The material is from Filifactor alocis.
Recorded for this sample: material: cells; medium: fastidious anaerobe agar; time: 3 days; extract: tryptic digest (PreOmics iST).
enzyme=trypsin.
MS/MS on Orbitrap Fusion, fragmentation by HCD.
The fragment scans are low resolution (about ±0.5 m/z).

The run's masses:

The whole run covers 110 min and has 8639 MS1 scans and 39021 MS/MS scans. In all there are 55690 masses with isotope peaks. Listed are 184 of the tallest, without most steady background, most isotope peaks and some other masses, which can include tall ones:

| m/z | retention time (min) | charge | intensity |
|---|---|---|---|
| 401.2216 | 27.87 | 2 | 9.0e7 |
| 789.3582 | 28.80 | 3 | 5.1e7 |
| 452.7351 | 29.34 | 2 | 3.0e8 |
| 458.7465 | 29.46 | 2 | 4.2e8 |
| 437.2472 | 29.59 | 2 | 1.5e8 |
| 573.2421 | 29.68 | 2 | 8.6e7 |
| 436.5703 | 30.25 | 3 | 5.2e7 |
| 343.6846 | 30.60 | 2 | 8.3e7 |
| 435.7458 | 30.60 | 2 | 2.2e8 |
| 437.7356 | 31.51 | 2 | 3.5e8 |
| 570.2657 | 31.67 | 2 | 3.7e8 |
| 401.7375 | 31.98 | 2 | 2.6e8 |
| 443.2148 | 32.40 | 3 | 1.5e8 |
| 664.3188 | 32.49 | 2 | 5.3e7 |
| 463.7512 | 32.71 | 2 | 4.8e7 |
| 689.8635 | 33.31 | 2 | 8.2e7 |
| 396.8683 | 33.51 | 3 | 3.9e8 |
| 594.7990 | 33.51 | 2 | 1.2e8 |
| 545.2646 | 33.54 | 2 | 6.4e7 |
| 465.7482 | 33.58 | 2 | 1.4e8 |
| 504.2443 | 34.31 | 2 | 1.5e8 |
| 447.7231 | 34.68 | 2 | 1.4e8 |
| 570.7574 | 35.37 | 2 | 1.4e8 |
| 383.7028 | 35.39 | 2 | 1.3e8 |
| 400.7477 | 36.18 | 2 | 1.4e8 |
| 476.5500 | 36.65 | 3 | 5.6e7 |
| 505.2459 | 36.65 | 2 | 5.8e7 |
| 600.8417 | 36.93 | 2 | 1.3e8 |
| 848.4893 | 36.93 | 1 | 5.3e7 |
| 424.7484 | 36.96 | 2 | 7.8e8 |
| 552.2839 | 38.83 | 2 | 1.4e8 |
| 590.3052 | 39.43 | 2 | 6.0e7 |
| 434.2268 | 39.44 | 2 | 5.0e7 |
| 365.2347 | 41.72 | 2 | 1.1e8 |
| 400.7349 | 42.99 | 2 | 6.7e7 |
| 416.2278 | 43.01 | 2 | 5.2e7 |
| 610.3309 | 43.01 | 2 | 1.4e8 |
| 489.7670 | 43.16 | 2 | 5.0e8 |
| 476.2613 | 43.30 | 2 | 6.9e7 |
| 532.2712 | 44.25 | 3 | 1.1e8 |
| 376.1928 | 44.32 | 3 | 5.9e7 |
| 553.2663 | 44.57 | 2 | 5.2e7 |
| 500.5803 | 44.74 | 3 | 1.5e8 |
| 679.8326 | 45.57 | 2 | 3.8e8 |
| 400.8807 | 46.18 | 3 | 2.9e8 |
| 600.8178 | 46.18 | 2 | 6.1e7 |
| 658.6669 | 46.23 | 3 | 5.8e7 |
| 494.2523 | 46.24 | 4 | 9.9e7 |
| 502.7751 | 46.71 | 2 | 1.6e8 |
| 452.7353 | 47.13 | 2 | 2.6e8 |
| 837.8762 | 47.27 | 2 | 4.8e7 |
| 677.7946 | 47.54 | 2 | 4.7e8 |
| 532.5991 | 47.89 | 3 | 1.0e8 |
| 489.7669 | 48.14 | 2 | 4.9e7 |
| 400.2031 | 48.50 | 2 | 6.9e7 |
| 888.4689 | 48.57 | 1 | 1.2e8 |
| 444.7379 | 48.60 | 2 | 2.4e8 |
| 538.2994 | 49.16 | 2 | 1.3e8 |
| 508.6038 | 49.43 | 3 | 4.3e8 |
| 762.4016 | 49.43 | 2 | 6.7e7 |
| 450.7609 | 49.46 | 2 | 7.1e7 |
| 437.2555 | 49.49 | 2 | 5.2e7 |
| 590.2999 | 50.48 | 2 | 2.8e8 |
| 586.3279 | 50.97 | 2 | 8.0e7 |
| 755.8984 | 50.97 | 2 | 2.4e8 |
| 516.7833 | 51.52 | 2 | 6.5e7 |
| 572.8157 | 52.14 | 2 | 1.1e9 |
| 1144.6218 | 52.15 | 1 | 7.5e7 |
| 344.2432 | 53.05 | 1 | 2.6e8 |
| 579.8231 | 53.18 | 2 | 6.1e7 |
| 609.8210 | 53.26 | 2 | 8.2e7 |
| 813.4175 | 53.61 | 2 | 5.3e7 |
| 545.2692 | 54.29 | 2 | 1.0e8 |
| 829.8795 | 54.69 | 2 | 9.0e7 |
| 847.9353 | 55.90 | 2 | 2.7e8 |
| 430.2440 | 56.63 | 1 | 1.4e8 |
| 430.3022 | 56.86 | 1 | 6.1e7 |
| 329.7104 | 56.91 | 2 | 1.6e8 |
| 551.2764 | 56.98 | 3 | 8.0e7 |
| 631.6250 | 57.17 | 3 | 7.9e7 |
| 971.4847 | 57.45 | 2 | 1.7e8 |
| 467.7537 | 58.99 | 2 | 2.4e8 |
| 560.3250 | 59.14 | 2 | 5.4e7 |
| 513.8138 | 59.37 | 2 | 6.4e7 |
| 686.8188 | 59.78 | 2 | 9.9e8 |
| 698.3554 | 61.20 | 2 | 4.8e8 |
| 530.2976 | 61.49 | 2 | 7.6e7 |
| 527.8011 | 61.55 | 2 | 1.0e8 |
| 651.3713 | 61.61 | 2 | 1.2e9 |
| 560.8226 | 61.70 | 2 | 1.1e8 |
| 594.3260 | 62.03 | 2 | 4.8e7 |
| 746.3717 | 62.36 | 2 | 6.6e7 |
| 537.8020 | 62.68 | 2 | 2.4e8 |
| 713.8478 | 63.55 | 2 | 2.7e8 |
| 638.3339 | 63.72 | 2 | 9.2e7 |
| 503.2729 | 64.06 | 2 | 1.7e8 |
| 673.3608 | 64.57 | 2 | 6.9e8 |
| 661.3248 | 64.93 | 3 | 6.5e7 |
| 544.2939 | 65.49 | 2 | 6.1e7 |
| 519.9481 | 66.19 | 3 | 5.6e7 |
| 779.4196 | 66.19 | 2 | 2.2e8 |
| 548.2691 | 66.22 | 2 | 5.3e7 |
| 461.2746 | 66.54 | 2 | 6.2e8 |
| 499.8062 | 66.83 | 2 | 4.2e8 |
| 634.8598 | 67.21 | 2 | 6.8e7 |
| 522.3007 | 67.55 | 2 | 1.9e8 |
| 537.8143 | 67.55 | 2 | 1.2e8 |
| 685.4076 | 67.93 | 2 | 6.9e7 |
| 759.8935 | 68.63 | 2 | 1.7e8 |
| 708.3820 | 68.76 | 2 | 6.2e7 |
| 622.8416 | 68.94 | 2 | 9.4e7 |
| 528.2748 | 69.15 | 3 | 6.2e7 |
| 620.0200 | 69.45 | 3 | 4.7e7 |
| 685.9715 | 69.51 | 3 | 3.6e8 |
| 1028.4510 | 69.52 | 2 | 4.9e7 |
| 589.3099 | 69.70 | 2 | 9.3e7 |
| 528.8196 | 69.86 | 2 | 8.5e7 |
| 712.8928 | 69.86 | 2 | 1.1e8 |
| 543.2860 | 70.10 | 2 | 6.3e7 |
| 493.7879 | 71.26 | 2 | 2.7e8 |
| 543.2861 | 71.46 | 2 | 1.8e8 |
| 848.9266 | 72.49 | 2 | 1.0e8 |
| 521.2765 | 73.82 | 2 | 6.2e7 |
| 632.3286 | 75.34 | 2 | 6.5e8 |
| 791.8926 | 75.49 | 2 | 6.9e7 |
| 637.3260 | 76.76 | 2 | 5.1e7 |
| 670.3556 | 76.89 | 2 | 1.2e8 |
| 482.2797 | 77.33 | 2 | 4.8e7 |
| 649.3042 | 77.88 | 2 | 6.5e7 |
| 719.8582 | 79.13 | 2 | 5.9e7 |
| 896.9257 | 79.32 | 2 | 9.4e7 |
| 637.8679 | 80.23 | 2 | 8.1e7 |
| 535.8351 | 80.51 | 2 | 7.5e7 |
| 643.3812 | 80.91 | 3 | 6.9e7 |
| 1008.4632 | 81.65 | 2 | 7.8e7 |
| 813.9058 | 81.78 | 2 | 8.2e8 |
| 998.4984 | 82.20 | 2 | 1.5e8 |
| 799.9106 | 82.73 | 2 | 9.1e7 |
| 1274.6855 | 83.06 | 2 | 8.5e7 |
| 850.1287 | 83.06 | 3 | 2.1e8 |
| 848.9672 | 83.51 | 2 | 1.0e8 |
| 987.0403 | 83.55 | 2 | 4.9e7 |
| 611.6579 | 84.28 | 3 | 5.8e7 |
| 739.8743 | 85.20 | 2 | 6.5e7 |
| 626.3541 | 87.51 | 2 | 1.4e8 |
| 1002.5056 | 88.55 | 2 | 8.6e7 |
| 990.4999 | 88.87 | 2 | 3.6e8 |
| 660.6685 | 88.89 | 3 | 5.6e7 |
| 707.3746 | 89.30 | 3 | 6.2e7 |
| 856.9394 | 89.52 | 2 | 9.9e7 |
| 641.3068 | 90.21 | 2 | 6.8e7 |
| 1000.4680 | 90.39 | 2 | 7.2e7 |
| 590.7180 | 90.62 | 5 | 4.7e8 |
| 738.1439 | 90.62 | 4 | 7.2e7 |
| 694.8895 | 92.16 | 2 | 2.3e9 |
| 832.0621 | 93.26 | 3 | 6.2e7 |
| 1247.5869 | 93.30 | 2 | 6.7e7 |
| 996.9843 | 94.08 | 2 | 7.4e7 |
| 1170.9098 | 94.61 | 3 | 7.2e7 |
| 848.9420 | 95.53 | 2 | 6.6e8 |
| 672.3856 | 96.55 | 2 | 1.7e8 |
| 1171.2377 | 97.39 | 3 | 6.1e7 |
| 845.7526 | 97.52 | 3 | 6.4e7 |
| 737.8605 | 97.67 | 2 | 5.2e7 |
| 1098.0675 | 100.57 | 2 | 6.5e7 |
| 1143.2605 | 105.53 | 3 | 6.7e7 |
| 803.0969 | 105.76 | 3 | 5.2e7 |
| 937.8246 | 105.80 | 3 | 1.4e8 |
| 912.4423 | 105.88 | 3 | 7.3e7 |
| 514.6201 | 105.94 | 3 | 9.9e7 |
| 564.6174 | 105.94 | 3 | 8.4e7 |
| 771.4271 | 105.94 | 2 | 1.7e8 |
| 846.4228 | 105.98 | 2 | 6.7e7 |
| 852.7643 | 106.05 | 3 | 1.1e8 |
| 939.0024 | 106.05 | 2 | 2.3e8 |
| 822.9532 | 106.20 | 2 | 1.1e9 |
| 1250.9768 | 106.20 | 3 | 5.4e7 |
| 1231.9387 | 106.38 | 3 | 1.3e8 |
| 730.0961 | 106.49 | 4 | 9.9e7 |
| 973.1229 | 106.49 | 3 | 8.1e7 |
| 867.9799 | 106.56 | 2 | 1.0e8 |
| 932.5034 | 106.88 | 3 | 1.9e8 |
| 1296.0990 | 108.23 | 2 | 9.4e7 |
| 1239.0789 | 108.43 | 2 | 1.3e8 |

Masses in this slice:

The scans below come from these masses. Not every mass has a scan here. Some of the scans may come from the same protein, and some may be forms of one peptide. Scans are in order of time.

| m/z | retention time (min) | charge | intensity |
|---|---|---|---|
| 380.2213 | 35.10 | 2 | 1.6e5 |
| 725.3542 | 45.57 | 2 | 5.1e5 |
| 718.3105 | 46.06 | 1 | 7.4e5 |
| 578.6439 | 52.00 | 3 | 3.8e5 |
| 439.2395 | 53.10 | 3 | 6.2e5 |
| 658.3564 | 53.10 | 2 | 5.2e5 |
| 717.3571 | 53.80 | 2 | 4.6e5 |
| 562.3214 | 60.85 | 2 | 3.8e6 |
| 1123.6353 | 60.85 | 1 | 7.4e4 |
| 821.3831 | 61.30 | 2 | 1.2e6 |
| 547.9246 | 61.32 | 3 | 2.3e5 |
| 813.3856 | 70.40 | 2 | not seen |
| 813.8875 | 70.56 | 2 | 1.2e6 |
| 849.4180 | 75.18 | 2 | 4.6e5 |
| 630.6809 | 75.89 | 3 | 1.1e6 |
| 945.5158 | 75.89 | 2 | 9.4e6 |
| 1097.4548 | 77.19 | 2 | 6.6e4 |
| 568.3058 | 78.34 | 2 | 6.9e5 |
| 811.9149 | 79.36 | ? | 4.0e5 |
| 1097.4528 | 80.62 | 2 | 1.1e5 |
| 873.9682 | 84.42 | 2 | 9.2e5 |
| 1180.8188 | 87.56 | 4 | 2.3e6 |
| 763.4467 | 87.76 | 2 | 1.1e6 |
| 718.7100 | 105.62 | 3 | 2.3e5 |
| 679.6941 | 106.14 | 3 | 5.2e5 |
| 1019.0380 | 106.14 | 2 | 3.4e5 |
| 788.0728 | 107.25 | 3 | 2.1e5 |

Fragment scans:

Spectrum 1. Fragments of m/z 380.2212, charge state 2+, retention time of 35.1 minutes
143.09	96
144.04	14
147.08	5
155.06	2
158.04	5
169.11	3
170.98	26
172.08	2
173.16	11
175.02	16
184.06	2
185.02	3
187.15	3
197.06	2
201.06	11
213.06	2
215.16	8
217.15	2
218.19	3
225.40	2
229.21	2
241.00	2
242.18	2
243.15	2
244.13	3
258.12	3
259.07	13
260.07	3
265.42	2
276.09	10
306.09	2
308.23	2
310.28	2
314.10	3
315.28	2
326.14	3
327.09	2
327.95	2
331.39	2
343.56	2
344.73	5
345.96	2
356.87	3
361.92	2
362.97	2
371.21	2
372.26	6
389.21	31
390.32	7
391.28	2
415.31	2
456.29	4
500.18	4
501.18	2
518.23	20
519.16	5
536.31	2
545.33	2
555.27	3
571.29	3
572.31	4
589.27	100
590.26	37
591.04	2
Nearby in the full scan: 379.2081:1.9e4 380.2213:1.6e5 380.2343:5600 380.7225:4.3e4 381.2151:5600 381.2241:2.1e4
Hits:
1) GIAEITR (almost certain, 98%)
From: Glycerol-3-phosphate dehydrogenase [NAD(P)+] (gpsA, D6GPV7)
Assigned peaks:
| m/z | ion |
|---|---|
| 589.27 | y5 |
| 143.09 | a2 |
| 590.26 | y5 isotope |
| 389.21 | y3 |
| 170.98 | b2 |
| 518.23 | y4 |
| 175.02 | y1 |
| 259.07 | y2-NH3 |
| 276.09 | y2 |
| 390.32 | y3 isotope |
| 519.16 | y4 isotope |
| 158.04 | y1-NH3 |
| 500.18 | y4-H2O |
| 571.29 | y5-H2O |
| 258.12 | y2-H2O |

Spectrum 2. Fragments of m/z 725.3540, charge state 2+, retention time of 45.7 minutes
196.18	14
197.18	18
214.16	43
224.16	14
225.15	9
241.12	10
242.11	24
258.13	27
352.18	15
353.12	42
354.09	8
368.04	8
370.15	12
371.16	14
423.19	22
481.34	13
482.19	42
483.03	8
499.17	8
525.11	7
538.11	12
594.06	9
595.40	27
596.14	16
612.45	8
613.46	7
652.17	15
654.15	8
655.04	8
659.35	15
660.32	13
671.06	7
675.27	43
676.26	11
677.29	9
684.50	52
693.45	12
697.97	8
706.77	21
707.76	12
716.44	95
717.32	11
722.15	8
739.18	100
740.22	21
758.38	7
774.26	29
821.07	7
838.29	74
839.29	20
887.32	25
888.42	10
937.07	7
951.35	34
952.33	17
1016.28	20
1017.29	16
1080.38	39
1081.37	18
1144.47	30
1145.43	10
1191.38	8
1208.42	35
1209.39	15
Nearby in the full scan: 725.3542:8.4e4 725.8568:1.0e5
Hits:
1) QIQELVSNDTM(ox)R (almost certain, 99%)
From: Glycerol-3-phosphate dehydrogenase [NAD(P)+] (gpsA, D6GPV7)
Assigned peaks:
| m/z | ion |
|---|---|
| 739.18 | y6 |
| 716.44 | precursor-H2O^2+ |
| 838.29 | y7 |
| 214.16 | a2 |
| 482.19 | b4-NH3 |
| 353.12 | b3-NH3 |
| 1080.38 | y9 |
| 1208.42 | y10 |
| 951.35 | y8 |
| 242.11 | b2 |
| 423.19 | y3 |
| 740.22 | y6 isotope |
| 839.29 | y7 isotope |
| 1081.37 | y9 isotope |
| 952.33 | y8 isotope |
| 652.17 | y5 |
| 1209.39 | y10 isotope |
| 352.18 | b3-H2O |
| 370.15 | b3 |
| 538.11 | y4 |
| 354.09 | b3-NH3 isotope |
| 722.15 | y6-NH3 |
| 483.03 | b4-NH3 isotope |
| 499.17 | b4 |
| 1191.38 | y10-NH3 |

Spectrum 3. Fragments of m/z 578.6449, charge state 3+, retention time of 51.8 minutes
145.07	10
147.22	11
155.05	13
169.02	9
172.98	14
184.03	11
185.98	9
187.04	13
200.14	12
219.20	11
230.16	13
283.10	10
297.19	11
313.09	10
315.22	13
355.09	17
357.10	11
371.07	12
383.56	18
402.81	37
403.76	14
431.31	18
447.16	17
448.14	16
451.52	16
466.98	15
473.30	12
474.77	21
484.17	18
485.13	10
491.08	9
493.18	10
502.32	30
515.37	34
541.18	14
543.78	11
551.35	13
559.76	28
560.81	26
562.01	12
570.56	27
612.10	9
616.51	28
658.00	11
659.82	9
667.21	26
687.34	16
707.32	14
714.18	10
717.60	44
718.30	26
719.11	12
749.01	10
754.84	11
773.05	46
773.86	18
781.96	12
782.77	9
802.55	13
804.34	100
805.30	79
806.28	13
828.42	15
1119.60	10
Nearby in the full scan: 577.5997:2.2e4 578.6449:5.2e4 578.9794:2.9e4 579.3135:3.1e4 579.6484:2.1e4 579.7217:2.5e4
Hits:
1) ATQTTIDAKPFLSQGR (almost certain, 99%)
From: Repeat protein (HMPREF0389_01703, E8RKA3)
Assigned peaks:
| m/z | ion |
|---|---|
| 804.34 | y7 |
| 717.60 | y13^2+ |
| 402.81 | y7^2+ |
| 502.32 | y9^2+ |
| 616.51 | y11^2+ or b6 |
| 559.76 | y10^2+ |
| 667.21 | y12^2+ |
| 447.16 | y4 |
| 466.98 | y8^2+ |
| 707.32 | y6 |
| 172.98 | b2 |
| 155.05 | b2-H2O |
| 802.55 | b8 |
| 145.07 | a2 |
| 283.10 | b3-H2O |

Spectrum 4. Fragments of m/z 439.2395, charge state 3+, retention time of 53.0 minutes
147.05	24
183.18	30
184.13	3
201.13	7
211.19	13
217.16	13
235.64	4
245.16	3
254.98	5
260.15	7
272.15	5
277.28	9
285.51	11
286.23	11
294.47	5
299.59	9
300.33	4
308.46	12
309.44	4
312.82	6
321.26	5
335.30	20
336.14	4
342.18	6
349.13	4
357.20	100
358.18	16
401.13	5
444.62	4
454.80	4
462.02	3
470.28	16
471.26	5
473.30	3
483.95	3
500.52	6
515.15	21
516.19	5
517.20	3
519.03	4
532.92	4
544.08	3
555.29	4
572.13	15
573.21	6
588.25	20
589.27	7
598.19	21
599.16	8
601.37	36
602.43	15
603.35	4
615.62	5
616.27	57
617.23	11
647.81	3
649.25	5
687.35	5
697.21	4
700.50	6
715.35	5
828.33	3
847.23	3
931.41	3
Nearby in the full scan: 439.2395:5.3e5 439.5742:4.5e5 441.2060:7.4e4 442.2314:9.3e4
Hits:
1) DRENTVMIPIK (almost certain, 99%)
From: Repeat protein (HMPREF0389_01703, E8RKA3)
Assigned peaks:
| m/z | ion |
|---|---|
| 357.20 | y3 |
| 616.27 | b5 |
| 601.37 | y5 |
| 147.05 | y1 |
| 598.19 | b5-H2O |
| 515.15 | b4 |
| 588.25 | a5 |
| 470.28 | y4 |
| 602.43 | y5 isotope |
| 308.46 | b5^2+ |
| 617.23 | b5 isotope |
| 299.59 | b5-H2O^2+ |
| 599.16 | b5-H2O isotope |
| 260.15 | y2 |
| 700.50 | y6 |
| 715.35 | b6 |
| 272.15 | b2 |
| 516.19 | b4 isotope |
| 235.64 | y4^2+ |
| 828.33 | b7-H2O |

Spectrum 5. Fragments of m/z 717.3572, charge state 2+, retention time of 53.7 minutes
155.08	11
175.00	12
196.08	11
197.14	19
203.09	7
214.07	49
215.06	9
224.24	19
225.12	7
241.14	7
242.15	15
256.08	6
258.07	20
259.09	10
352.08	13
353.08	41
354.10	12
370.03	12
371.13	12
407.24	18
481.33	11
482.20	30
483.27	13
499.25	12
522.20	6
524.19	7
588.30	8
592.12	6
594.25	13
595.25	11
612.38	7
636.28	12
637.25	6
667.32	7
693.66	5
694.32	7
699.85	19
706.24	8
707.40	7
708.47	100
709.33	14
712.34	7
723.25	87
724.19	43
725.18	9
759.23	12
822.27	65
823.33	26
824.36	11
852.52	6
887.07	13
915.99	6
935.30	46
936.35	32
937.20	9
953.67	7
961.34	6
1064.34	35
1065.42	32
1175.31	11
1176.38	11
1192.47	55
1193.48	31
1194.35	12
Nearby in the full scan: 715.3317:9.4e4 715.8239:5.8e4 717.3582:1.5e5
Against scan 2, this peptide measures about 15.99 Da lighter. The peaks in common include scan 2's b2, b3 and b4. Shifted by that mass: scan 2's y3 to 407.24, y4 to 522.20, y5 to 636.28, y6 to 723.25, y7 to 822.27.
Hits:
1) QIQELVSNDTMR (almost certain, 99%)
From: Glycerol-3-phosphate dehydrogenase [NAD(P)+] (gpsA, D6GPV7)
Assigned peaks:
| m/z | ion |
|---|---|
| 708.47 | precursor-H2O^2+ |
| 723.25 | y6 |
| 822.27 | y7 |
| 1192.47 | y10 |
| 214.07 | a2 |
| 935.30 | y8 |
| 724.19 | y6 isotope |
| 353.08 | b3-NH3 |
| 1064.34 | y9 |
| 936.35 | y8 isotope |
| 1193.48 | y10 isotope |
| 482.20 | b4-NH3 |
| 823.33 | y7 isotope |
| 224.24 | b2-H2O |
| 407.24 | y3 |
| 242.15 | b2 |
| 594.25 | b5-H2O |
| 352.08 | b3-H2O |
| 483.27 | b4-NH3 isotope |
| 636.28 | y5 |
| 370.03 | b3 |
| 354.10 | b3-NH3 isotope |
| 499.25 | b4 |
| 175.00 | y1 |
| 481.33 | b4-H2O |
| 706.24 | y6-NH3 |
| 694.32 | b6-NH3 |
| 612.38 | b5 |
| 522.20 | y4 |
| 637.25 | y5 isotope |

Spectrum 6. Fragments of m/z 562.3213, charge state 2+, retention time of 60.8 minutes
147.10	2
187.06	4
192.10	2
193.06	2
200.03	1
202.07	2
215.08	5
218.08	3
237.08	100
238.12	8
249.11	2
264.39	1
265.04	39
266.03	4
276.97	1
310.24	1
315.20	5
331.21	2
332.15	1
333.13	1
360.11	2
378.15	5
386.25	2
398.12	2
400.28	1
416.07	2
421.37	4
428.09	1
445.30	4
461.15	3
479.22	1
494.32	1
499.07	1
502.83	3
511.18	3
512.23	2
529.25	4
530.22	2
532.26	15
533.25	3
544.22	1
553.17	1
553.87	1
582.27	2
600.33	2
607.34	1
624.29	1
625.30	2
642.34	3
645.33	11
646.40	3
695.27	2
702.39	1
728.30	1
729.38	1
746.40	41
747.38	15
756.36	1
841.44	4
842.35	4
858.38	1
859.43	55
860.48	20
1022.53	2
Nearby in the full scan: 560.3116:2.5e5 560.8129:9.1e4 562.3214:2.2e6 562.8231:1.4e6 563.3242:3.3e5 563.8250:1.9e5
Hits:
1) TYLTISNIAK (almost certain, 99%)
From: Repeat protein (HMPREF0389_01703, E8RKA3)
Assigned peaks:
| m/z | ion |
|---|---|
| 237.08 | a2 |
| 859.43 | y8 |
| 746.40 | y7 |
| 265.04 | b2 |
| 860.48 | y8 isotope |
| 747.38 | y7 isotope |
| 532.26 | y5 |
| 645.33 | y6 |
| 378.15 | b3 |
| 841.44 | y8-H2O |
| 445.30 | y4 |
| 218.08 | y2 |
| 533.25 | y5 isotope |
| 461.15 | b4-H2O |
| 502.83 | y9-H2O^2+ |
| 646.40 | y6 isotope |
| 331.21 | y3 |
| 360.11 | b3-H2O |

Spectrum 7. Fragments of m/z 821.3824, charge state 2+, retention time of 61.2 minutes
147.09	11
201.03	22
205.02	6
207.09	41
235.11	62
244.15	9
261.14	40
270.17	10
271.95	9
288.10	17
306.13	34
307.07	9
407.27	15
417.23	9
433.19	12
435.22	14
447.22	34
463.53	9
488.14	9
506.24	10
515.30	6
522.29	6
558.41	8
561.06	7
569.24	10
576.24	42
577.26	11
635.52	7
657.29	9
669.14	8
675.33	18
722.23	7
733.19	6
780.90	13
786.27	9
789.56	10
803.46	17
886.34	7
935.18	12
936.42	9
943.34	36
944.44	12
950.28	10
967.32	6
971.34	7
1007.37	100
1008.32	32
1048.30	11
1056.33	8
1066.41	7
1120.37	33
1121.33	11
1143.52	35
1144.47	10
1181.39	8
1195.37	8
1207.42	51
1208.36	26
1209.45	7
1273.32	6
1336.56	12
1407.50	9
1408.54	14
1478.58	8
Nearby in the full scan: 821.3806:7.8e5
Hits:
1) YAAESLGM(ox)QVEWNK (almost certain, 99%)
From: Repeat protein (HMPREF0389_01703, E8RKA3)
Assigned peaks:
| m/z | ion |
|---|---|
| 1007.37 | y8 |
| 235.11 | b2 |
| 1207.42 | y10 |
| 576.24 | y4 |
| 207.09 | a2 |
| 261.14 | y2 |
| 306.13 | b3 |
| 447.22 | y3 |
| 1120.37 | y9 |
| 1008.32 | y8 isotope |
| 1208.36 | y10 isotope |
| 675.33 | y5 |
| 288.10 | b3-H2O |
| 803.46 | y6 |
| 407.27 | a4 |
| 435.22 | b4 |
| 1336.56 | y11 |
| 577.26 | y4 isotope |
| 1121.33 | y9 isotope |
| 147.09 | y1 |
| 950.28 | y7 or b9-NH3 |
| 244.15 | y2-NH3 |
| 417.23 | b4-H2O |
| 786.27 | y6-NH3 |
| 657.29 | y5-H2O |
| 1407.50 | y12 |
| 1478.58 | y13 or b13-NH3 |
| 1195.37 | b11 |
| 669.14 | y11^2+ |
| 1066.41 | b10 |
| 561.06 | y9^2+ |
| 522.29 | b5 |
| 967.32 | b9 |

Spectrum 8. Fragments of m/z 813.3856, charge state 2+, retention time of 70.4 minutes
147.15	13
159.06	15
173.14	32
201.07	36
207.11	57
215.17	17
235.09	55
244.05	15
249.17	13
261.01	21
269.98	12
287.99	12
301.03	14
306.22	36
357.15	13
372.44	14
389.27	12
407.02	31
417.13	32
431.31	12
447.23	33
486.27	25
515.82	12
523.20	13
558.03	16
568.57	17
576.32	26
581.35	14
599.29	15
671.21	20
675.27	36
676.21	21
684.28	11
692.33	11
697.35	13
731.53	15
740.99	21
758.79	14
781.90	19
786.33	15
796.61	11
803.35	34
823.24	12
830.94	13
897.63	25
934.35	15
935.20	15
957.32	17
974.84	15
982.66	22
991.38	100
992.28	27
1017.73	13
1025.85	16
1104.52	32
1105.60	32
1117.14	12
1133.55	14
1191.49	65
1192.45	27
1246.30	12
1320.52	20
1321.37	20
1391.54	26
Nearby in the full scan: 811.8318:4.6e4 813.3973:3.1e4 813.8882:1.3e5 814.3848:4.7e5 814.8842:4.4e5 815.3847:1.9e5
Against scan 7, this peptide measures about 15.99 Da lighter. Shared peaks include scan 7's b2, b3, y1, y2, y3, y4, y5 and y6. Moved by the same mass: that scan's y8 to 991.38, y9 to 1104.52, y10 to 1191.49, y11 to 1320.52, y12 to 1391.54.
Hits:
1) YAAESLGMQVEWNK (almost certain, 99%)
From: Repeat protein (HMPREF0389_01703, E8RKA3)
Assigned peaks:
| m/z | ion |
|---|---|
| 991.38 | y8 |
| 1191.49 | y10 |
| 207.11 | a2 |
| 235.09 | b2 |
| 306.22 | b3 |
| 675.27 | y5 |
| 803.35 | y6 |
| 447.23 | y3 |
| 417.13 | b4-H2O |
| 1104.52 | y9 |
| 1192.45 | y10 isotope |
| 992.28 | y8 isotope |
| 576.32 | y4 |
| 1391.54 | y12 |
| 261.01 | y2 |
| 676.21 | y5 isotope |
| 1320.52 | y11 |
| 1321.37 | y11 isotope |
| 159.06 | imm(W) |
| 934.35 | y7 |
| 786.33 | y6-NH3 |
| 244.05 | y2-NH3 |
| 147.15 | y1 |
| 287.99 | b3-H2O |
| 823.24 | b8 |
| 692.33 | b7 |

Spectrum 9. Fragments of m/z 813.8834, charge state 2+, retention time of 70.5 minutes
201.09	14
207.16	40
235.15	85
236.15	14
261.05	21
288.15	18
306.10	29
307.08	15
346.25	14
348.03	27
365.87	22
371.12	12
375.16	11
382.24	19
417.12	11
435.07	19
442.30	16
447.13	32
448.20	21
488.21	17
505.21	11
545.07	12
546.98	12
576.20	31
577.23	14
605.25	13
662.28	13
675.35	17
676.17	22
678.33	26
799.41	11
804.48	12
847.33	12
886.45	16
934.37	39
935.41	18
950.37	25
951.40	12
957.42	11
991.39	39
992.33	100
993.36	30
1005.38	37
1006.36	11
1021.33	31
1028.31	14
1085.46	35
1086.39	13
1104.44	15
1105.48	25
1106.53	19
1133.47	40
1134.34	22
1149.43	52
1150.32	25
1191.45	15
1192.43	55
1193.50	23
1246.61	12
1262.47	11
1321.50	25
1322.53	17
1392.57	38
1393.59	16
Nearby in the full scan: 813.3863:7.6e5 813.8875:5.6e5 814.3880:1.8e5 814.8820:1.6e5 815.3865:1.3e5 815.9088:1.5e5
Against scan 7, the neutral mass is about 15.00 Da lighter. Shared peaks include scan 7's b2, b3 and b4. Shifted by that mass: scan 7's y8 to 992.33, y9 to 1105.48, y10 to 1192.43, y11 to 1321.50, y12 to 1392.57.
Hits:
1) YAAESLGMQVEWN(deam)K (more likely than not, 75%)
2) YAAESLGMQ(deam)VEWNK (less likely, 10%)
From: Repeat protein (HMPREF0389_01703, E8RKA3)
Assigned peaks, assuming the first:
| m/z | ion |
|---|---|
| 992.33 | y8 |
| 235.15 | b2 |
| 1192.43 | y10 |
| 207.16 | a2 |
| 934.37 | b9-NH3 |
| 1392.57 | y12 |
| 993.36 | y8 isotope |
| 306.10 | b3 |
| 1321.50 | y11 |
| 1105.48 | y9 |
| 1193.50 | y10 isotope |
| 676.17 | y5 |
| 1106.53 | y9 isotope |
| 435.07 | b4 |
| 288.15 | b3-H2O |
| 1322.53 | y11 isotope |
| 1393.59 | y12 isotope |
| 577.23 | y4 |
| 417.12 | b4-H2O |

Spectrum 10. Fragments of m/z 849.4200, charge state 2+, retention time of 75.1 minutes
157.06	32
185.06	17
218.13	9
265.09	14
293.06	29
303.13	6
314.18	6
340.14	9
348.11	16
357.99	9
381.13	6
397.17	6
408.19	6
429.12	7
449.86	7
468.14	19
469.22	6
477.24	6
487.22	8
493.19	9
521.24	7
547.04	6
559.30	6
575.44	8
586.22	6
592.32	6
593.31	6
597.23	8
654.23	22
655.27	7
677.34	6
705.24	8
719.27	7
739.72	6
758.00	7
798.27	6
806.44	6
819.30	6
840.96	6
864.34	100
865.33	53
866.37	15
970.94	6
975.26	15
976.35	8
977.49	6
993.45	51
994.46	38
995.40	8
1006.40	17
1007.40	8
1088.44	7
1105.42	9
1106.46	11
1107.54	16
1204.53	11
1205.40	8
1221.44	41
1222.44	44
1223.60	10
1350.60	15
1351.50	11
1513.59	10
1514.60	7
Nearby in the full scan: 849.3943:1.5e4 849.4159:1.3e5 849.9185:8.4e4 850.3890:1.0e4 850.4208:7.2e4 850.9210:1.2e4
Hits: none found

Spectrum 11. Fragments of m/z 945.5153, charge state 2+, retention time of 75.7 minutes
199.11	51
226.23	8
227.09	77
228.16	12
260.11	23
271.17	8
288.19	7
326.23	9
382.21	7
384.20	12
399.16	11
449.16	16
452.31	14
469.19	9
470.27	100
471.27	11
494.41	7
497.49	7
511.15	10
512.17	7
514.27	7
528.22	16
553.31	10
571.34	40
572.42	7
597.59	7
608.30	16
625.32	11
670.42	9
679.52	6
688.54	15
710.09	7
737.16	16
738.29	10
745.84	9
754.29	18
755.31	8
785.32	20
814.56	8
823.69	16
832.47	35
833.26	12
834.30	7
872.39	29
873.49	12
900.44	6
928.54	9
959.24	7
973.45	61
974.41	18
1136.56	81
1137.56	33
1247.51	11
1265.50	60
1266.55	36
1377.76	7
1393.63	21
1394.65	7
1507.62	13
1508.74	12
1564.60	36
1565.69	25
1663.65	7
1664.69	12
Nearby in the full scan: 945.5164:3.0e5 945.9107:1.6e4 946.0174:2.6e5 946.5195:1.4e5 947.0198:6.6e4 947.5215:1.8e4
Hits:
1) IIVGNQEYTSDVTPILK (almost certain, 99%)
From: Repeat protein (HMPREF0389_01703, E8RKA3)
Assigned peaks:
| m/z | ion |
|---|---|
| 470.27 | y4 |
| 1136.56 | y10 |
| 227.09 | b2 |
| 973.45 | y9 |
| 1265.50 | y11 |
| 199.11 | a2 |
| 571.34 | y5 |
| 1266.55 | y11 isotope |
| 1564.60 | y14 |
| 832.47 | y15^2+ |
| 1137.56 | y10 isotope |
| 872.39 | y8 |
| 1565.69 | y14 isotope |
| 260.11 | y2 |
| 1393.63 | y12 |
| 785.32 | y7 |
| 974.41 | y9 isotope |
| 754.29 | b7 |
| 737.16 | b7-NH3 |
| 608.30 | b6-NH3 |
| 452.31 | y4-H2O |
| 1507.62 | y13 |
| 1508.74 | y13 isotope |
| 873.49 | y8 isotope |
| 625.32 | b6 |
| 1247.51 | y11-H2O |
| 471.27 | y4 isotope |
| 553.31 | y5-H2O |
| 738.29 | b7-NH3 isotope |
| 326.23 | b3 |
| 469.19 | a5 |
| 670.42 | y6 |
| 755.31 | b7 isotope |
| 1394.65 | y12 isotope |
| 1663.65 | y15 |
| 572.42 | y5 isotope |
| 900.44 | b8-NH3 |

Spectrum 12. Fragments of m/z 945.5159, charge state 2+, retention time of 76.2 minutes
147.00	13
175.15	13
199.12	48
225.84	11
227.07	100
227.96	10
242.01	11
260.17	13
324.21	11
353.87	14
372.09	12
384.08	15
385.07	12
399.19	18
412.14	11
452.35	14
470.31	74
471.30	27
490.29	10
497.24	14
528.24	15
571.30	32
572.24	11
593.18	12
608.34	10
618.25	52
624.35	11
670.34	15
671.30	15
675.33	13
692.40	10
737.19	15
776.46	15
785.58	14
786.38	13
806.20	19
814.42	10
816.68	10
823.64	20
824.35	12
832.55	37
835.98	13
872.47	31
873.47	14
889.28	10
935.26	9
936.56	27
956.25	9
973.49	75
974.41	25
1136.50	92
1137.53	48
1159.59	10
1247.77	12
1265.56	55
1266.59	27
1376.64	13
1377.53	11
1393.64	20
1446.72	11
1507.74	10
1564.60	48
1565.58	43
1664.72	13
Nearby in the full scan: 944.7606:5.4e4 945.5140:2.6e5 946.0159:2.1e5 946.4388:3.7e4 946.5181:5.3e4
Same precursor as scan 11 and at about the same time. Recurring here: scan 11's y8, y9, y10, y11, y12, y13, y14 and y15^2+.
Hits:
1) IIVGNQEYTSDVTPILK (almost certain, 99%)
From: Repeat protein (HMPREF0389_01703, E8RKA3)
Assigned peaks:
| m/z | ion |
|---|---|
| 227.07 | b2 |
| 1136.50 | y10 |
| 973.49 | y9 |
| 470.31 | y4 |
| 1265.56 | y11 |
| 1137.53 | y10 isotope |
| 199.12 | a2 |
| 1564.60 | y14 |
| 1565.58 | y14 isotope |
| 832.55 | y15^2+ |
| 571.30 | y5 |
| 872.47 | y8 |
| 1266.59 | y11 isotope |
| 471.30 | y4 isotope |
| 936.56 | precursor-H2O^2+ |
| 974.41 | y9 isotope |
| 1393.64 | y12 |
| 670.34 | y6 |
| 497.24 | b5 |
| 873.47 | y8 isotope |
| 260.17 | y2 |
| 1376.64 | y12-NH3 |
| 147.00 | y1 |
| 1377.53 | y12-NH3 isotope |
| 572.24 | y5 isotope |
| 624.35 | y11-H2O^2+ |
| 242.01 | y2-H2O |
| 608.34 | b6-NH3 |
| 1507.74 | y13 |

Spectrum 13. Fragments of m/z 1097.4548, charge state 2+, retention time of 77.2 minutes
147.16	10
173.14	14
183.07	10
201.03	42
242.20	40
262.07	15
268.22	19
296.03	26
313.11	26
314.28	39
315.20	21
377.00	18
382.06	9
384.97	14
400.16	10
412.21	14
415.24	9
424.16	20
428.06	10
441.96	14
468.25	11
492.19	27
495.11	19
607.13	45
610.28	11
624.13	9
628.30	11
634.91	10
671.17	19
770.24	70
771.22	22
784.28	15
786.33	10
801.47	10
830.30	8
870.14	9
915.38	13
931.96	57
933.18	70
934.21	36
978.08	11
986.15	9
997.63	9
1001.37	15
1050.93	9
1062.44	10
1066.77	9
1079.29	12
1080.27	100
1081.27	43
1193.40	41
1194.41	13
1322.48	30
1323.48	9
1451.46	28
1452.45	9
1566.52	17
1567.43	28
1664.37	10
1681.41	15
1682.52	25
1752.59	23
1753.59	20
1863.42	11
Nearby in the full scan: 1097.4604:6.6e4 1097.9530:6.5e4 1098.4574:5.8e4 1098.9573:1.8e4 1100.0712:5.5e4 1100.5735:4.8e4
Hits:
1) EAIQADDEEIFYYDDDDK (almost certain, 99%)
From: YtxH-like protein (HMPREF0389_01182, D6GSU5)
Assigned peaks:
| m/z | ion |
|---|---|
| 1080.27 | y8 |
| 770.24 | y6 |
| 933.18 | y7 |
| 931.96 | y15-H2O^2+ |
| 607.13 | y5 |
| 1081.27 | y8 isotope |
| 201.03 | b2 |
| 1193.40 | y9 |
| 314.28 | b3 |
| 934.21 | y7 isotope |
| 1322.48 | y10 |
| 1451.46 | y11 |
| 492.19 | y4 |
| 296.03 | b3-H2O |
| 1752.59 | y14 |
| 771.22 | y6 isotope |
| 424.16 | b4-H2O |
| 1753.59 | y14 isotope |
| 495.11 | b5-H2O |
| 377.00 | y3 |
| 1566.52 | y12 |
| 262.07 | y2 |
| 1001.37 | b9 |
| 1681.41 | y13 |
| 173.14 | a2 |
| 1194.41 | y9 isotope |
| 628.30 | b6 |
| 610.28 | b6-H2O |
| 183.07 | b2-H2O |
| 147.16 | y1 |
| 997.63 | y16^2+ |
| 1452.45 | y11 isotope |
| 1323.48 | y10 isotope |

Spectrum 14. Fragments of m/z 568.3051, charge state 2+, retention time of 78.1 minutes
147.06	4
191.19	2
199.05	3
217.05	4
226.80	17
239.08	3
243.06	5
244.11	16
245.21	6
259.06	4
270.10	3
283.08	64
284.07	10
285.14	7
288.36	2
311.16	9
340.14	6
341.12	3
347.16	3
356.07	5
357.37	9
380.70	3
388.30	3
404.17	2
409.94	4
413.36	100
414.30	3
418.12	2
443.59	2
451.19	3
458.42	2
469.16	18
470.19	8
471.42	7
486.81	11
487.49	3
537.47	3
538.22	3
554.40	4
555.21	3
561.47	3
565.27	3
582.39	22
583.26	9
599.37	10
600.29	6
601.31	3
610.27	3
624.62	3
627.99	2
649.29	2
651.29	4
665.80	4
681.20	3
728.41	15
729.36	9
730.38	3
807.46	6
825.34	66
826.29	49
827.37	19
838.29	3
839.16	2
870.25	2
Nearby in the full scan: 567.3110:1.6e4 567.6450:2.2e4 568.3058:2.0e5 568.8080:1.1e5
Hits:
1) YFPELELPK (almost certain, 98%)
From: Glycerol-3-phosphate dehydrogenase [NAD(P)+] (gpsA, D6GPV7)
Assigned peaks:
| m/z | ion |
|---|---|
| 413.36 | y7^2+ |
| 825.34 | y7 |
| 283.08 | a2 |
| 582.39 | y5-NH3 |
| 244.11 | y2 |
| 728.41 | y6 |
| 486.81 | y8^2+ |
| 599.37 | y5 |
| 583.26 | y5-NH3 isotope |
| 311.16 | b2 |
| 729.36 | y6 isotope |
| 357.37 | y3 |
| 807.46 | y7-H2O |
| 147.06 | y1 |

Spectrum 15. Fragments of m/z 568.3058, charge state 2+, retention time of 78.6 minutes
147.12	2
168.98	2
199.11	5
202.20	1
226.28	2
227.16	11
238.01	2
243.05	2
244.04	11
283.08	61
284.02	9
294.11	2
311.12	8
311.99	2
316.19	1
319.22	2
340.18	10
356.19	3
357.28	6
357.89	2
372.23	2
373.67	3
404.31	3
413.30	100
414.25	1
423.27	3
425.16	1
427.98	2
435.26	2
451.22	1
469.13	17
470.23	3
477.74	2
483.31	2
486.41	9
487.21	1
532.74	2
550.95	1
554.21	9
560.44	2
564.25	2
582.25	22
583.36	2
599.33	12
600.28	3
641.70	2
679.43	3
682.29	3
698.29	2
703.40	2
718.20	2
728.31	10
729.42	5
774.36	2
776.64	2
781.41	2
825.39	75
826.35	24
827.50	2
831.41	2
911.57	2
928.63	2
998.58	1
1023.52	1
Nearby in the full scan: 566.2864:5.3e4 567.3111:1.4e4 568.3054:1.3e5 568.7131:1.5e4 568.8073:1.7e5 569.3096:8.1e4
Same precursor as scan 14 and at about the same time. The peaks in common include that scan's b2, y1, y2, y3, y5, y6, y7 and y7^2+.
Hits:
1) YFPELELPK (almost certain, 99%)
From: Glycerol-3-phosphate dehydrogenase [NAD(P)+] (gpsA, D6GPV7)
Assigned peaks:
| m/z | ion |
|---|---|
| 413.30 | y7^2+ |
| 825.39 | y7 |
| 283.08 | a2 |
| 826.35 | y7 isotope |
| 582.25 | y5-NH3 |
| 469.13 | y4-NH3 |
| 599.33 | y5 |
| 227.16 | y2-NH3 |
| 244.04 | y2 |
| 728.31 | y6 |
| 340.18 | y3-NH3 |
| 486.41 | y4 |
| 311.12 | b2 |
| 357.28 | y3 |
| 729.42 | y6 isotope |
| 470.23 | y4-NH3 isotope |
| 600.28 | y5 isotope |
| 404.31 | y7-H2O^2+ |
| 147.12 | y1 |
| 583.36 | y5-NH3 isotope |
| 487.21 | y4 isotope |

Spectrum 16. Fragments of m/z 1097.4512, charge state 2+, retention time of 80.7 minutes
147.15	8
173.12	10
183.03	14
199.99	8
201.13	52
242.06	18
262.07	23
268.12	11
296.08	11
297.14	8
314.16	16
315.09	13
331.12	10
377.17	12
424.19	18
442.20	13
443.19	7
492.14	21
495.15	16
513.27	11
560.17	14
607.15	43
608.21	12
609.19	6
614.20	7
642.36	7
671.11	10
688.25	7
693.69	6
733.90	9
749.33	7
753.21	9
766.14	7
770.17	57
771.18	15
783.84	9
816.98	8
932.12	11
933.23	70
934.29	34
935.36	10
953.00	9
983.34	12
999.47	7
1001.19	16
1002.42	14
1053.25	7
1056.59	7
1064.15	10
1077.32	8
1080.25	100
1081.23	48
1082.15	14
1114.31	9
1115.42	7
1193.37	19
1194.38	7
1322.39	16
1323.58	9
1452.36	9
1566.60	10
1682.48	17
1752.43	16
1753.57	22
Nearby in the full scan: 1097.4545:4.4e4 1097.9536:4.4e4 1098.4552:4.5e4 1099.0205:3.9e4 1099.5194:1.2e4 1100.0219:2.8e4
The same precursor as scan 13, but 4 min later. The peaks in common include that scan's y5, y6, y7, y8, y9, y10, y12 and y14.
Hits:
1) EAIQADDEEIFYYDDDDK (almost certain, 99%)
From: YtxH-like protein (HMPREF0389_01182, D6GSU5)
Assigned peaks:
| m/z | ion |
|---|---|
| 1080.25 | y8 |
| 933.23 | y7 |
| 770.17 | y6 |
| 201.13 | b2 |
| 1081.23 | y8 isotope |
| 607.15 | y5 |
| 934.29 | y7 isotope |
| 262.07 | y2 |
| 492.14 | y4 |
| 1193.37 | y9 |
| 424.19 | b4-H2O |
| 1322.39 | y10 |
| 495.15 | b5-H2O |
| 1752.43 | y14 |
| 314.16 | b3 |
| 1001.19 | b9 |
| 771.18 | y6 isotope |
| 183.03 | b2-H2O |
| 442.20 | b4 |
| 377.17 | y3 |
| 983.34 | b9-H2O |
| 608.21 | y5 isotope |
| 513.27 | b5 |
| 296.08 | b3-H2O |
| 173.12 | a2 |
| 1566.60 | y12 |
| 1114.31 | b10 |
| 1323.58 | y10 isotope |
| 783.84 | y12^2+ |
| 753.21 | y6-NH3 |
| 147.15 | y1 |
| 1194.38 | y9 isotope |
| 1115.42 | b10 isotope |

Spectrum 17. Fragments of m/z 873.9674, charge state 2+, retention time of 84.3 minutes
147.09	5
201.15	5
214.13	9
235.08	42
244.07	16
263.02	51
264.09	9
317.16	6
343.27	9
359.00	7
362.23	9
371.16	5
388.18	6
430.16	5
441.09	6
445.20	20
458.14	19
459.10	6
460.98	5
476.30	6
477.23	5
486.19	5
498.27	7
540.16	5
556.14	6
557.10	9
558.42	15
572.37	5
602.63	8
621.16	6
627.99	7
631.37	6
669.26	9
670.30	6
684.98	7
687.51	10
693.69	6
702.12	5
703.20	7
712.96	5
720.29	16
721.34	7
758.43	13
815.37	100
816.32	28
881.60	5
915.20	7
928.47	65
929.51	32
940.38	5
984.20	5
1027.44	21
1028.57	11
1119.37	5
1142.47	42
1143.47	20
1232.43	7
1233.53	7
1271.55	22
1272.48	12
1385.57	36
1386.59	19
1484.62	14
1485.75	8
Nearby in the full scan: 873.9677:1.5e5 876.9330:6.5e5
Hits:
1) VYVNEDVIGAELGGALK (almost certain, 99%)
From: Glycerol-3-phosphate dehydrogenase [NAD(P)+] (gpsA, D6GPV7)
Assigned peaks:
| m/z | ion |
|---|---|
| 815.37 | y9 |
| 928.47 | y10 |
| 263.02 | b2 |
| 235.08 | a2 |
| 1142.47 | y12 |
| 1385.57 | y14 |
| 929.51 | y10 isotope |
| 816.32 | y9 isotope |
| 1271.55 | y13 |
| 1027.44 | y11 |
| 1143.47 | y12 isotope |
| 445.20 | y5 |
| 458.14 | b4-H2O |
| 1386.59 | y14 isotope |
| 720.29 | b6 |
| 558.42 | y6 |
| 1484.62 | y15 |
| 758.43 | y8 |
| 1272.48 | y13 isotope |
| 1028.57 | y11 isotope |
| 687.51 | y7 |
| 669.26 | y7-H2O |
| 362.23 | b3 |
| 1485.75 | y15 isotope |
| 721.34 | b6 isotope |
| 703.20 | b6-NH3 |
| 476.30 | b4 |
| 388.18 | y4 |
| 702.12 | b6-H2O |
| 147.09 | y1 |
| 371.16 | y4-NH3 |
| 540.16 | y6-H2O |

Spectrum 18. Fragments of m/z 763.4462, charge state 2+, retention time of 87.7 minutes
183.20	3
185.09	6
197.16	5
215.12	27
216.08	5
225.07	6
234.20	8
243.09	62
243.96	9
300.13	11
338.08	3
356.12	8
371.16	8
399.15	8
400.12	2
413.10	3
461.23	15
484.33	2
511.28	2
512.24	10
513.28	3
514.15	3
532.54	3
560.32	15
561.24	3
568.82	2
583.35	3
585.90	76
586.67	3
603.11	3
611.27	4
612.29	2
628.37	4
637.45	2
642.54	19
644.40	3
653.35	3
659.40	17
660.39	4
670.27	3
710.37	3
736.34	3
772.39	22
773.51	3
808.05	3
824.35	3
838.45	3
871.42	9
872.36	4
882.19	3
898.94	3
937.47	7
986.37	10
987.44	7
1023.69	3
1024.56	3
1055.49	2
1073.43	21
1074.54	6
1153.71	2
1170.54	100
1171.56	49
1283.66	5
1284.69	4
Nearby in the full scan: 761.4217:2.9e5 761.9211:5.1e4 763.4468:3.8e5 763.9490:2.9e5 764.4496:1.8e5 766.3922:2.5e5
Hits:
1) ELLPSDVIVVNISK (almost certain, 99%)
From: Glycerol-3-phosphate dehydrogenase [NAD(P)+] (gpsA, D6GPV7)
Assigned peaks:
| m/z | ion |
|---|---|
| 1170.54 | y11 |
| 585.90 | y11^2+ |
| 243.09 | b2 |
| 1171.56 | y11 isotope |
| 215.12 | a2 |
| 772.39 | y7 |
| 1073.43 | y10 |
| 642.54 | y12^2+ |
| 659.40 | y6 |
| 560.32 | y5 |
| 461.23 | y4 |
| 512.24 | a5 |
| 986.37 | y9 |
| 871.42 | y8 |
| 356.12 | b3 |
| 234.20 | y2 |
| 987.44 | y9 isotope |
| 225.07 | b2-H2O |
| 1074.54 | y10 isotope |
| 1283.66 | y12 |
| 660.39 | y6 isotope |
| 1284.69 | y12 isotope |
| 872.36 | y8 isotope |
| 773.51 | y7 isotope |
| 736.34 | b7-H2O |
| 338.08 | b3-H2O |
| 561.24 | y5 isotope |
| 1055.49 | y10-H2O |

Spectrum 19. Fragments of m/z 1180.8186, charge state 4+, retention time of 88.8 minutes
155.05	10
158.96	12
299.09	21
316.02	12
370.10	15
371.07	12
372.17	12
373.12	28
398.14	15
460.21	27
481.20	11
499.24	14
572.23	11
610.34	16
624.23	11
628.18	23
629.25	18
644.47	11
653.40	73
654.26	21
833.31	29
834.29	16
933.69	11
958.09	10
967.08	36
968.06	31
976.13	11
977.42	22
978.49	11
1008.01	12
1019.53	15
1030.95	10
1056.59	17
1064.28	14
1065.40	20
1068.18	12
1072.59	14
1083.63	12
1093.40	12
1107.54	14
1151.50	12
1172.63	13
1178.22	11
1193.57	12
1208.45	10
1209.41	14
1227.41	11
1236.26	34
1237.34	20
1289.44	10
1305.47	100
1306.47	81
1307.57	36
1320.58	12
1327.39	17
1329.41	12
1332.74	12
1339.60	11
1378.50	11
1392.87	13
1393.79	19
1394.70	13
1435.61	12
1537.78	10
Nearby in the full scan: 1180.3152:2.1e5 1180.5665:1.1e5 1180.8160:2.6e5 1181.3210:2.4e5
Hits: no peptide assigned

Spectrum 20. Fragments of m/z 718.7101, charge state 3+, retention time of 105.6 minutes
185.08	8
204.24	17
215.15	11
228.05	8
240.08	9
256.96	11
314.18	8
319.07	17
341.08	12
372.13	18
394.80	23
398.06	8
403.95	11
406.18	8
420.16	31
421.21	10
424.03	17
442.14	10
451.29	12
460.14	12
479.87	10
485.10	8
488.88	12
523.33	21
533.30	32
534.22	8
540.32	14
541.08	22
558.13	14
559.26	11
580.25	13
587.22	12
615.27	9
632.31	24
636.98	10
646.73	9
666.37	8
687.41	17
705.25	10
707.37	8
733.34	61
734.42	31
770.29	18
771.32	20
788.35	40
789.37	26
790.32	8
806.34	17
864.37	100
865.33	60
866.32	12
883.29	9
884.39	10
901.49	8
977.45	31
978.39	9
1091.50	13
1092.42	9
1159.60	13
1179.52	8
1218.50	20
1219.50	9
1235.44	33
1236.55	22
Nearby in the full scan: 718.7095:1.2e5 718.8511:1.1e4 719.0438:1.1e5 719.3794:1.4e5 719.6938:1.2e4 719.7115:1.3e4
Hits:
1) QQTTVFTIGSNIMTVITDGK (almost certain, 99%)
From: Repeat protein (HMPREF0389_01703, E8RKA3)
Assigned peaks:
| m/z | ion |
|---|---|
| 864.37 | y8 |
| 733.34 | y7 |
| 865.33 | y8 isotope |
| 788.35 | b7-H2O |
| 1235.44 | y12 |
| 533.30 | y5 |
| 420.16 | y4 |
| 977.45 | y9 |
| 734.42 | y7 isotope |
| 789.37 | b7-H2O isotope |
| 632.31 | y6 |
| 1236.55 | y12 isotope |
| 523.33 | b10-H2O^2+ |
| 1218.50 | y12-NH3 |
| 319.07 | y3 |
| 806.34 | b7 |
| 558.13 | b5 |
| 1091.50 | y10 |
| 580.25 | b11-H2O^2+ |
| 341.08 | b3-NH3 |
| 256.96 | b2 |
| 421.21 | y4 isotope |
| 636.98 | b12-H2O^2+ |
| 705.25 | b6 |
| 442.14 | b4-NH3 |
| 1219.50 | y12-NH3 isotope |
| 978.39 | y9 isotope |
| 615.27 | y6-NH3 |
| 1092.42 | y10 isotope |
| 240.08 | b2-NH3 |
| 534.22 | y5 isotope |
| 901.49 | b8-H2O |

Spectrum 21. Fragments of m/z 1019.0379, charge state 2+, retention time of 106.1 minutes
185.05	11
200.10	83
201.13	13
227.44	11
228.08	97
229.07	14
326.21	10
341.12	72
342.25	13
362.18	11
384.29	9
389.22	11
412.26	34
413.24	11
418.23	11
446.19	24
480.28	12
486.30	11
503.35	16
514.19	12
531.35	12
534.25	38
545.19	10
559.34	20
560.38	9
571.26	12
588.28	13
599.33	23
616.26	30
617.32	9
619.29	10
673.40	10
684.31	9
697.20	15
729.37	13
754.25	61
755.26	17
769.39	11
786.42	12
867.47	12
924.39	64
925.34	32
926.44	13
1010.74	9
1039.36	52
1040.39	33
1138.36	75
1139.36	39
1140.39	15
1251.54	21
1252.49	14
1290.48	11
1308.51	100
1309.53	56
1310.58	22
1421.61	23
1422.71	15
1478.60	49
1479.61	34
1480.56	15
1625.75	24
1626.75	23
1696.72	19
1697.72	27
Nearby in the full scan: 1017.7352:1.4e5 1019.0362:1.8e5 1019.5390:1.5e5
Hits:
1) NIIAFGIGIVDGLGYGDNTK (almost certain, 99%)
From: Glycerol-3-phosphate dehydrogenase [NAD(P)+] (gpsA, D6GPV7)
Assigned peaks:
| m/z | ion |
|---|---|
| 1308.51 | y13 |
| 228.08 | b2 |
| 200.10 | a2 |
| 1138.36 | y11 |
| 341.12 | b3 |
| 924.39 | y9 |
| 754.25 | y7 |
| 1309.53 | y13 isotope |
| 1039.36 | y10 |
| 1478.60 | y15 |
| 1139.36 | y11 isotope |
| 534.25 | y5 |
| 1479.61 | y15 isotope |
| 412.26 | b4 |
| 1040.39 | y10 isotope |
| 925.34 | y9 isotope |
| 616.26 | b6 |
| 1625.75 | y16 |
| 599.33 | b6-NH3 |
| 1421.61 | y14 |
| 1626.75 | y16 isotope |
| 1251.54 | y12 |
| 559.34 | b5 |
| 1696.72 | y17 |
| 755.26 | y7 isotope |
| 697.20 | y6 |
| 1422.71 | y14 isotope |
| 1252.49 | y12 isotope |
| 588.28 | a6 |
| 729.37 | b7 |
| 786.42 | b8 |
| 867.47 | y8 |
| 362.18 | y3 |
| 413.24 | b4 isotope |
| 769.39 | b8-NH3 |
| 1290.48 | y13-H2O |
| 617.32 | b6 isotope |
| 560.38 | b5 isotope |

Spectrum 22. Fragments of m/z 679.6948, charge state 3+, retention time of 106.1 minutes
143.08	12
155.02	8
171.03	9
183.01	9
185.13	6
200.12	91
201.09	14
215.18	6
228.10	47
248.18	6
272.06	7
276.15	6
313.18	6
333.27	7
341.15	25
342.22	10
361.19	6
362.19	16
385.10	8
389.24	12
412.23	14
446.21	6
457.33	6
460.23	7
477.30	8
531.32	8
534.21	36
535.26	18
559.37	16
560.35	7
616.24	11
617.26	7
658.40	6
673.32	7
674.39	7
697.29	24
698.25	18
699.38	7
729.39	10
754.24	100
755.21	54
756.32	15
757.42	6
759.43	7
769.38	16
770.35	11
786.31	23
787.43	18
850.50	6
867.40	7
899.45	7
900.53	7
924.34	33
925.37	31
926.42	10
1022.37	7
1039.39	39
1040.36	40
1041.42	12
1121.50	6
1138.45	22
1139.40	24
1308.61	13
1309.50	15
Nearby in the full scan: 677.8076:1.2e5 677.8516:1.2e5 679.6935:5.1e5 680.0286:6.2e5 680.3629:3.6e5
The same neutral mass as scan 21, in a different charge state and at about the same time. The peaks in common include scan 21's y5, y6, y7, y8, y9, y10, y11 and y13.
Hits:
1) NIIAFGIGIVDGLGYGDNTK (almost certain, 99%)
From: Glycerol-3-phosphate dehydrogenase [NAD(P)+] (gpsA, D6GPV7)
Assigned peaks:
| m/z | ion |
|---|---|
| 754.24 | y7 |
| 200.12 | a2 |
| 755.21 | y7 isotope |
| 228.10 | b2 |
| 1039.39 | y10 |
| 534.21 | y5 |
| 924.34 | y9 |
| 341.15 | b3 |
| 697.29 | y6 |
| 786.31 | b8 |
| 1138.45 | y11 |
| 535.26 | y5 isotope |
| 362.19 | y3 |
| 769.38 | b8-NH3 |
| 559.37 | b5 |
| 412.23 | b4 |
| 1308.61 | y13 |
| 616.24 | b6 |
| 729.39 | b7 |
| 171.03 | b3^2+ |
| 477.30 | y4 |
| 531.32 | a5 |
| 560.35 | b5 isotope |
| 867.40 | y8 |
| 1022.37 | y10-NH3 |
| 460.23 | y4-NH3 |
| 899.45 | b9 |
| 1121.50 | y11-NH3 |
| 248.18 | y2 |
| 313.18 | a3 |

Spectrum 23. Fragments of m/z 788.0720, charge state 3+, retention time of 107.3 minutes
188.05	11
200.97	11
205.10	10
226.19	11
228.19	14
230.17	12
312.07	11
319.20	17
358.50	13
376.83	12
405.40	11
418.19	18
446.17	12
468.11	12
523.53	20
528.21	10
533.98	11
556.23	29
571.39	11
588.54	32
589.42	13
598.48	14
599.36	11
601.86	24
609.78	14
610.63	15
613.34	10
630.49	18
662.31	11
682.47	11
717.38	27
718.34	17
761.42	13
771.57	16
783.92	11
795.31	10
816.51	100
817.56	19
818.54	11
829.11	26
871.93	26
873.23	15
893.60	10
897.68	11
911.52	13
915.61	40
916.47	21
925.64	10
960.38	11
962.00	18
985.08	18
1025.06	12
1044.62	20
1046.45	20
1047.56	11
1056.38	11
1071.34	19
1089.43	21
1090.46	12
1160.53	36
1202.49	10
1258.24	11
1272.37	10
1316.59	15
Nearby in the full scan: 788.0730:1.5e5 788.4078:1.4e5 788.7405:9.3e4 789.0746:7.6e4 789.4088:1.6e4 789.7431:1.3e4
Hits:
1) GM(ox)SLEQVQAEINMVVEGIVATK (almost certain, 99%)
From: Glycerol-3-phosphate dehydrogenase [NAD(P)+] (gpsA, D6GPV7)
Assigned peaks:
| m/z | ion |
|---|---|
| 816.51 | y8 |
| 915.61 | y9 |
| 1160.53 | y11 |
| 588.54 | y6 |
| 717.38 | y7 |
| 601.86 | b11^2+ |
| 1089.43 | b10 |
| 1046.45 | y10 |
| 817.56 | y8 isotope |
| 418.19 | y4 |
| 319.20 | y3 |
| 718.34 | y7 isotope |
| 1316.59 | b12 |
| 589.42 | y6 isotope |
| 761.42 | b7 |
| 230.17 | y2-H2O |
| 1090.46 | b10 isotope |
| 662.31 | b6 |
| 1047.56 | y10 isotope |
| 960.38 | b9 |
| 205.10 | b2 |
| 1202.49 | b11 |

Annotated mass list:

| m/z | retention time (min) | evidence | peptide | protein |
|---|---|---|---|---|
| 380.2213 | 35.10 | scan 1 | GIAEITR | gpsA |
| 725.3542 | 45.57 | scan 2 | QIQELVSNDTM(ox)R | gpsA |
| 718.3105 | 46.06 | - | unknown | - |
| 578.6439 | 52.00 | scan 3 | ATQTTIDAKPFLSQGR | Repeat protein (E8RKA3) |
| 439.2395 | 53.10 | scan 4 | DRENTVMIPIK | Repeat protein (E8RKA3) |
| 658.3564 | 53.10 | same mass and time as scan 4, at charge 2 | DRENTVMIPIK | Repeat protein (E8RKA3) |
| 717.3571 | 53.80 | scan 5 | QIQELVSNDTMR | gpsA |
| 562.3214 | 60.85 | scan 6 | TYLTISNIAK | Repeat protein (E8RKA3) |
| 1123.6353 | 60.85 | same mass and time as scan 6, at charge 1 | TYLTISNIAK | Repeat protein (E8RKA3) |
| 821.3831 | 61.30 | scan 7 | YAAESLGM(ox)QVEWNK | Repeat protein (E8RKA3) |
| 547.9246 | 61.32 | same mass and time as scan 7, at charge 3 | YAAESLGM(ox)QVEWNK | Repeat protein (E8RKA3) |
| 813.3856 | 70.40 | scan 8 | YAAESLGMQVEWNK | Repeat protein (E8RKA3) |
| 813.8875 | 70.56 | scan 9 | YAAESLGMQVEWN(deam)K (uncertain) | Repeat protein (E8RKA3) |
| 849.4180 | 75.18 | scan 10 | unknown | - |
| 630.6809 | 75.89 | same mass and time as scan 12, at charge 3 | IIVGNQEYTSDVTPILK | Repeat protein (E8RKA3) |
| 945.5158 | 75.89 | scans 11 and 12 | IIVGNQEYTSDVTPILK | Repeat protein (E8RKA3) |
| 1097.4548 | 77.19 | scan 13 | EAIQADDEEIFYYDDDDK | YtxH-like protein (D6GSU5) |
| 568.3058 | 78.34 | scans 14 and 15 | YFPELELPK | gpsA |
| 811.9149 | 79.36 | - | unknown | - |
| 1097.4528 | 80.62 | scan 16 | EAIQADDEEIFYYDDDDK | YtxH-like protein (D6GSU5) |
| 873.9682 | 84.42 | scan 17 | VYVNEDVIGAELGGALK | gpsA |
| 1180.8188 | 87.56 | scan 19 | unknown | - |
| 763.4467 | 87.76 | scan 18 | ELLPSDVIVVNISK | gpsA |
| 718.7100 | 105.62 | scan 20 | QQTTVFTIGSNIMTVITDGK | Repeat protein (E8RKA3) |
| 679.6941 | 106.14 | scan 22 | NIIAFGIGIVDGLGYGDNTK | gpsA |
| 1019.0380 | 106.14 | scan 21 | NIIAFGIGIVDGLGYGDNTK | gpsA |
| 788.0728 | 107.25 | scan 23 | GM(ox)SLEQVQAEINMVVEGIVATK | gpsA |

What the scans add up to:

- Scans 1, 2, 5, 14, 15, 17, 18, 21, 22 and 23: 7 peptides of Glycerol-3-phosphate dehydrogenase [NAD(P)+] (gpsA, D6GPV7). These scans cover residues 49-57, 93-106, 161-209, 216-222 and 264-285 of its 334 residues.
- Scans 3, 4, 6, 7, 8, 9, 11, 12 and 20: 6 peptides of Repeat protein (HMPREF0389_01703, E8RKA3). These scans cover residues 948-983, 990-1003, 1012-1022, 1026-1042 and 1046-1055 of its 1083 residues.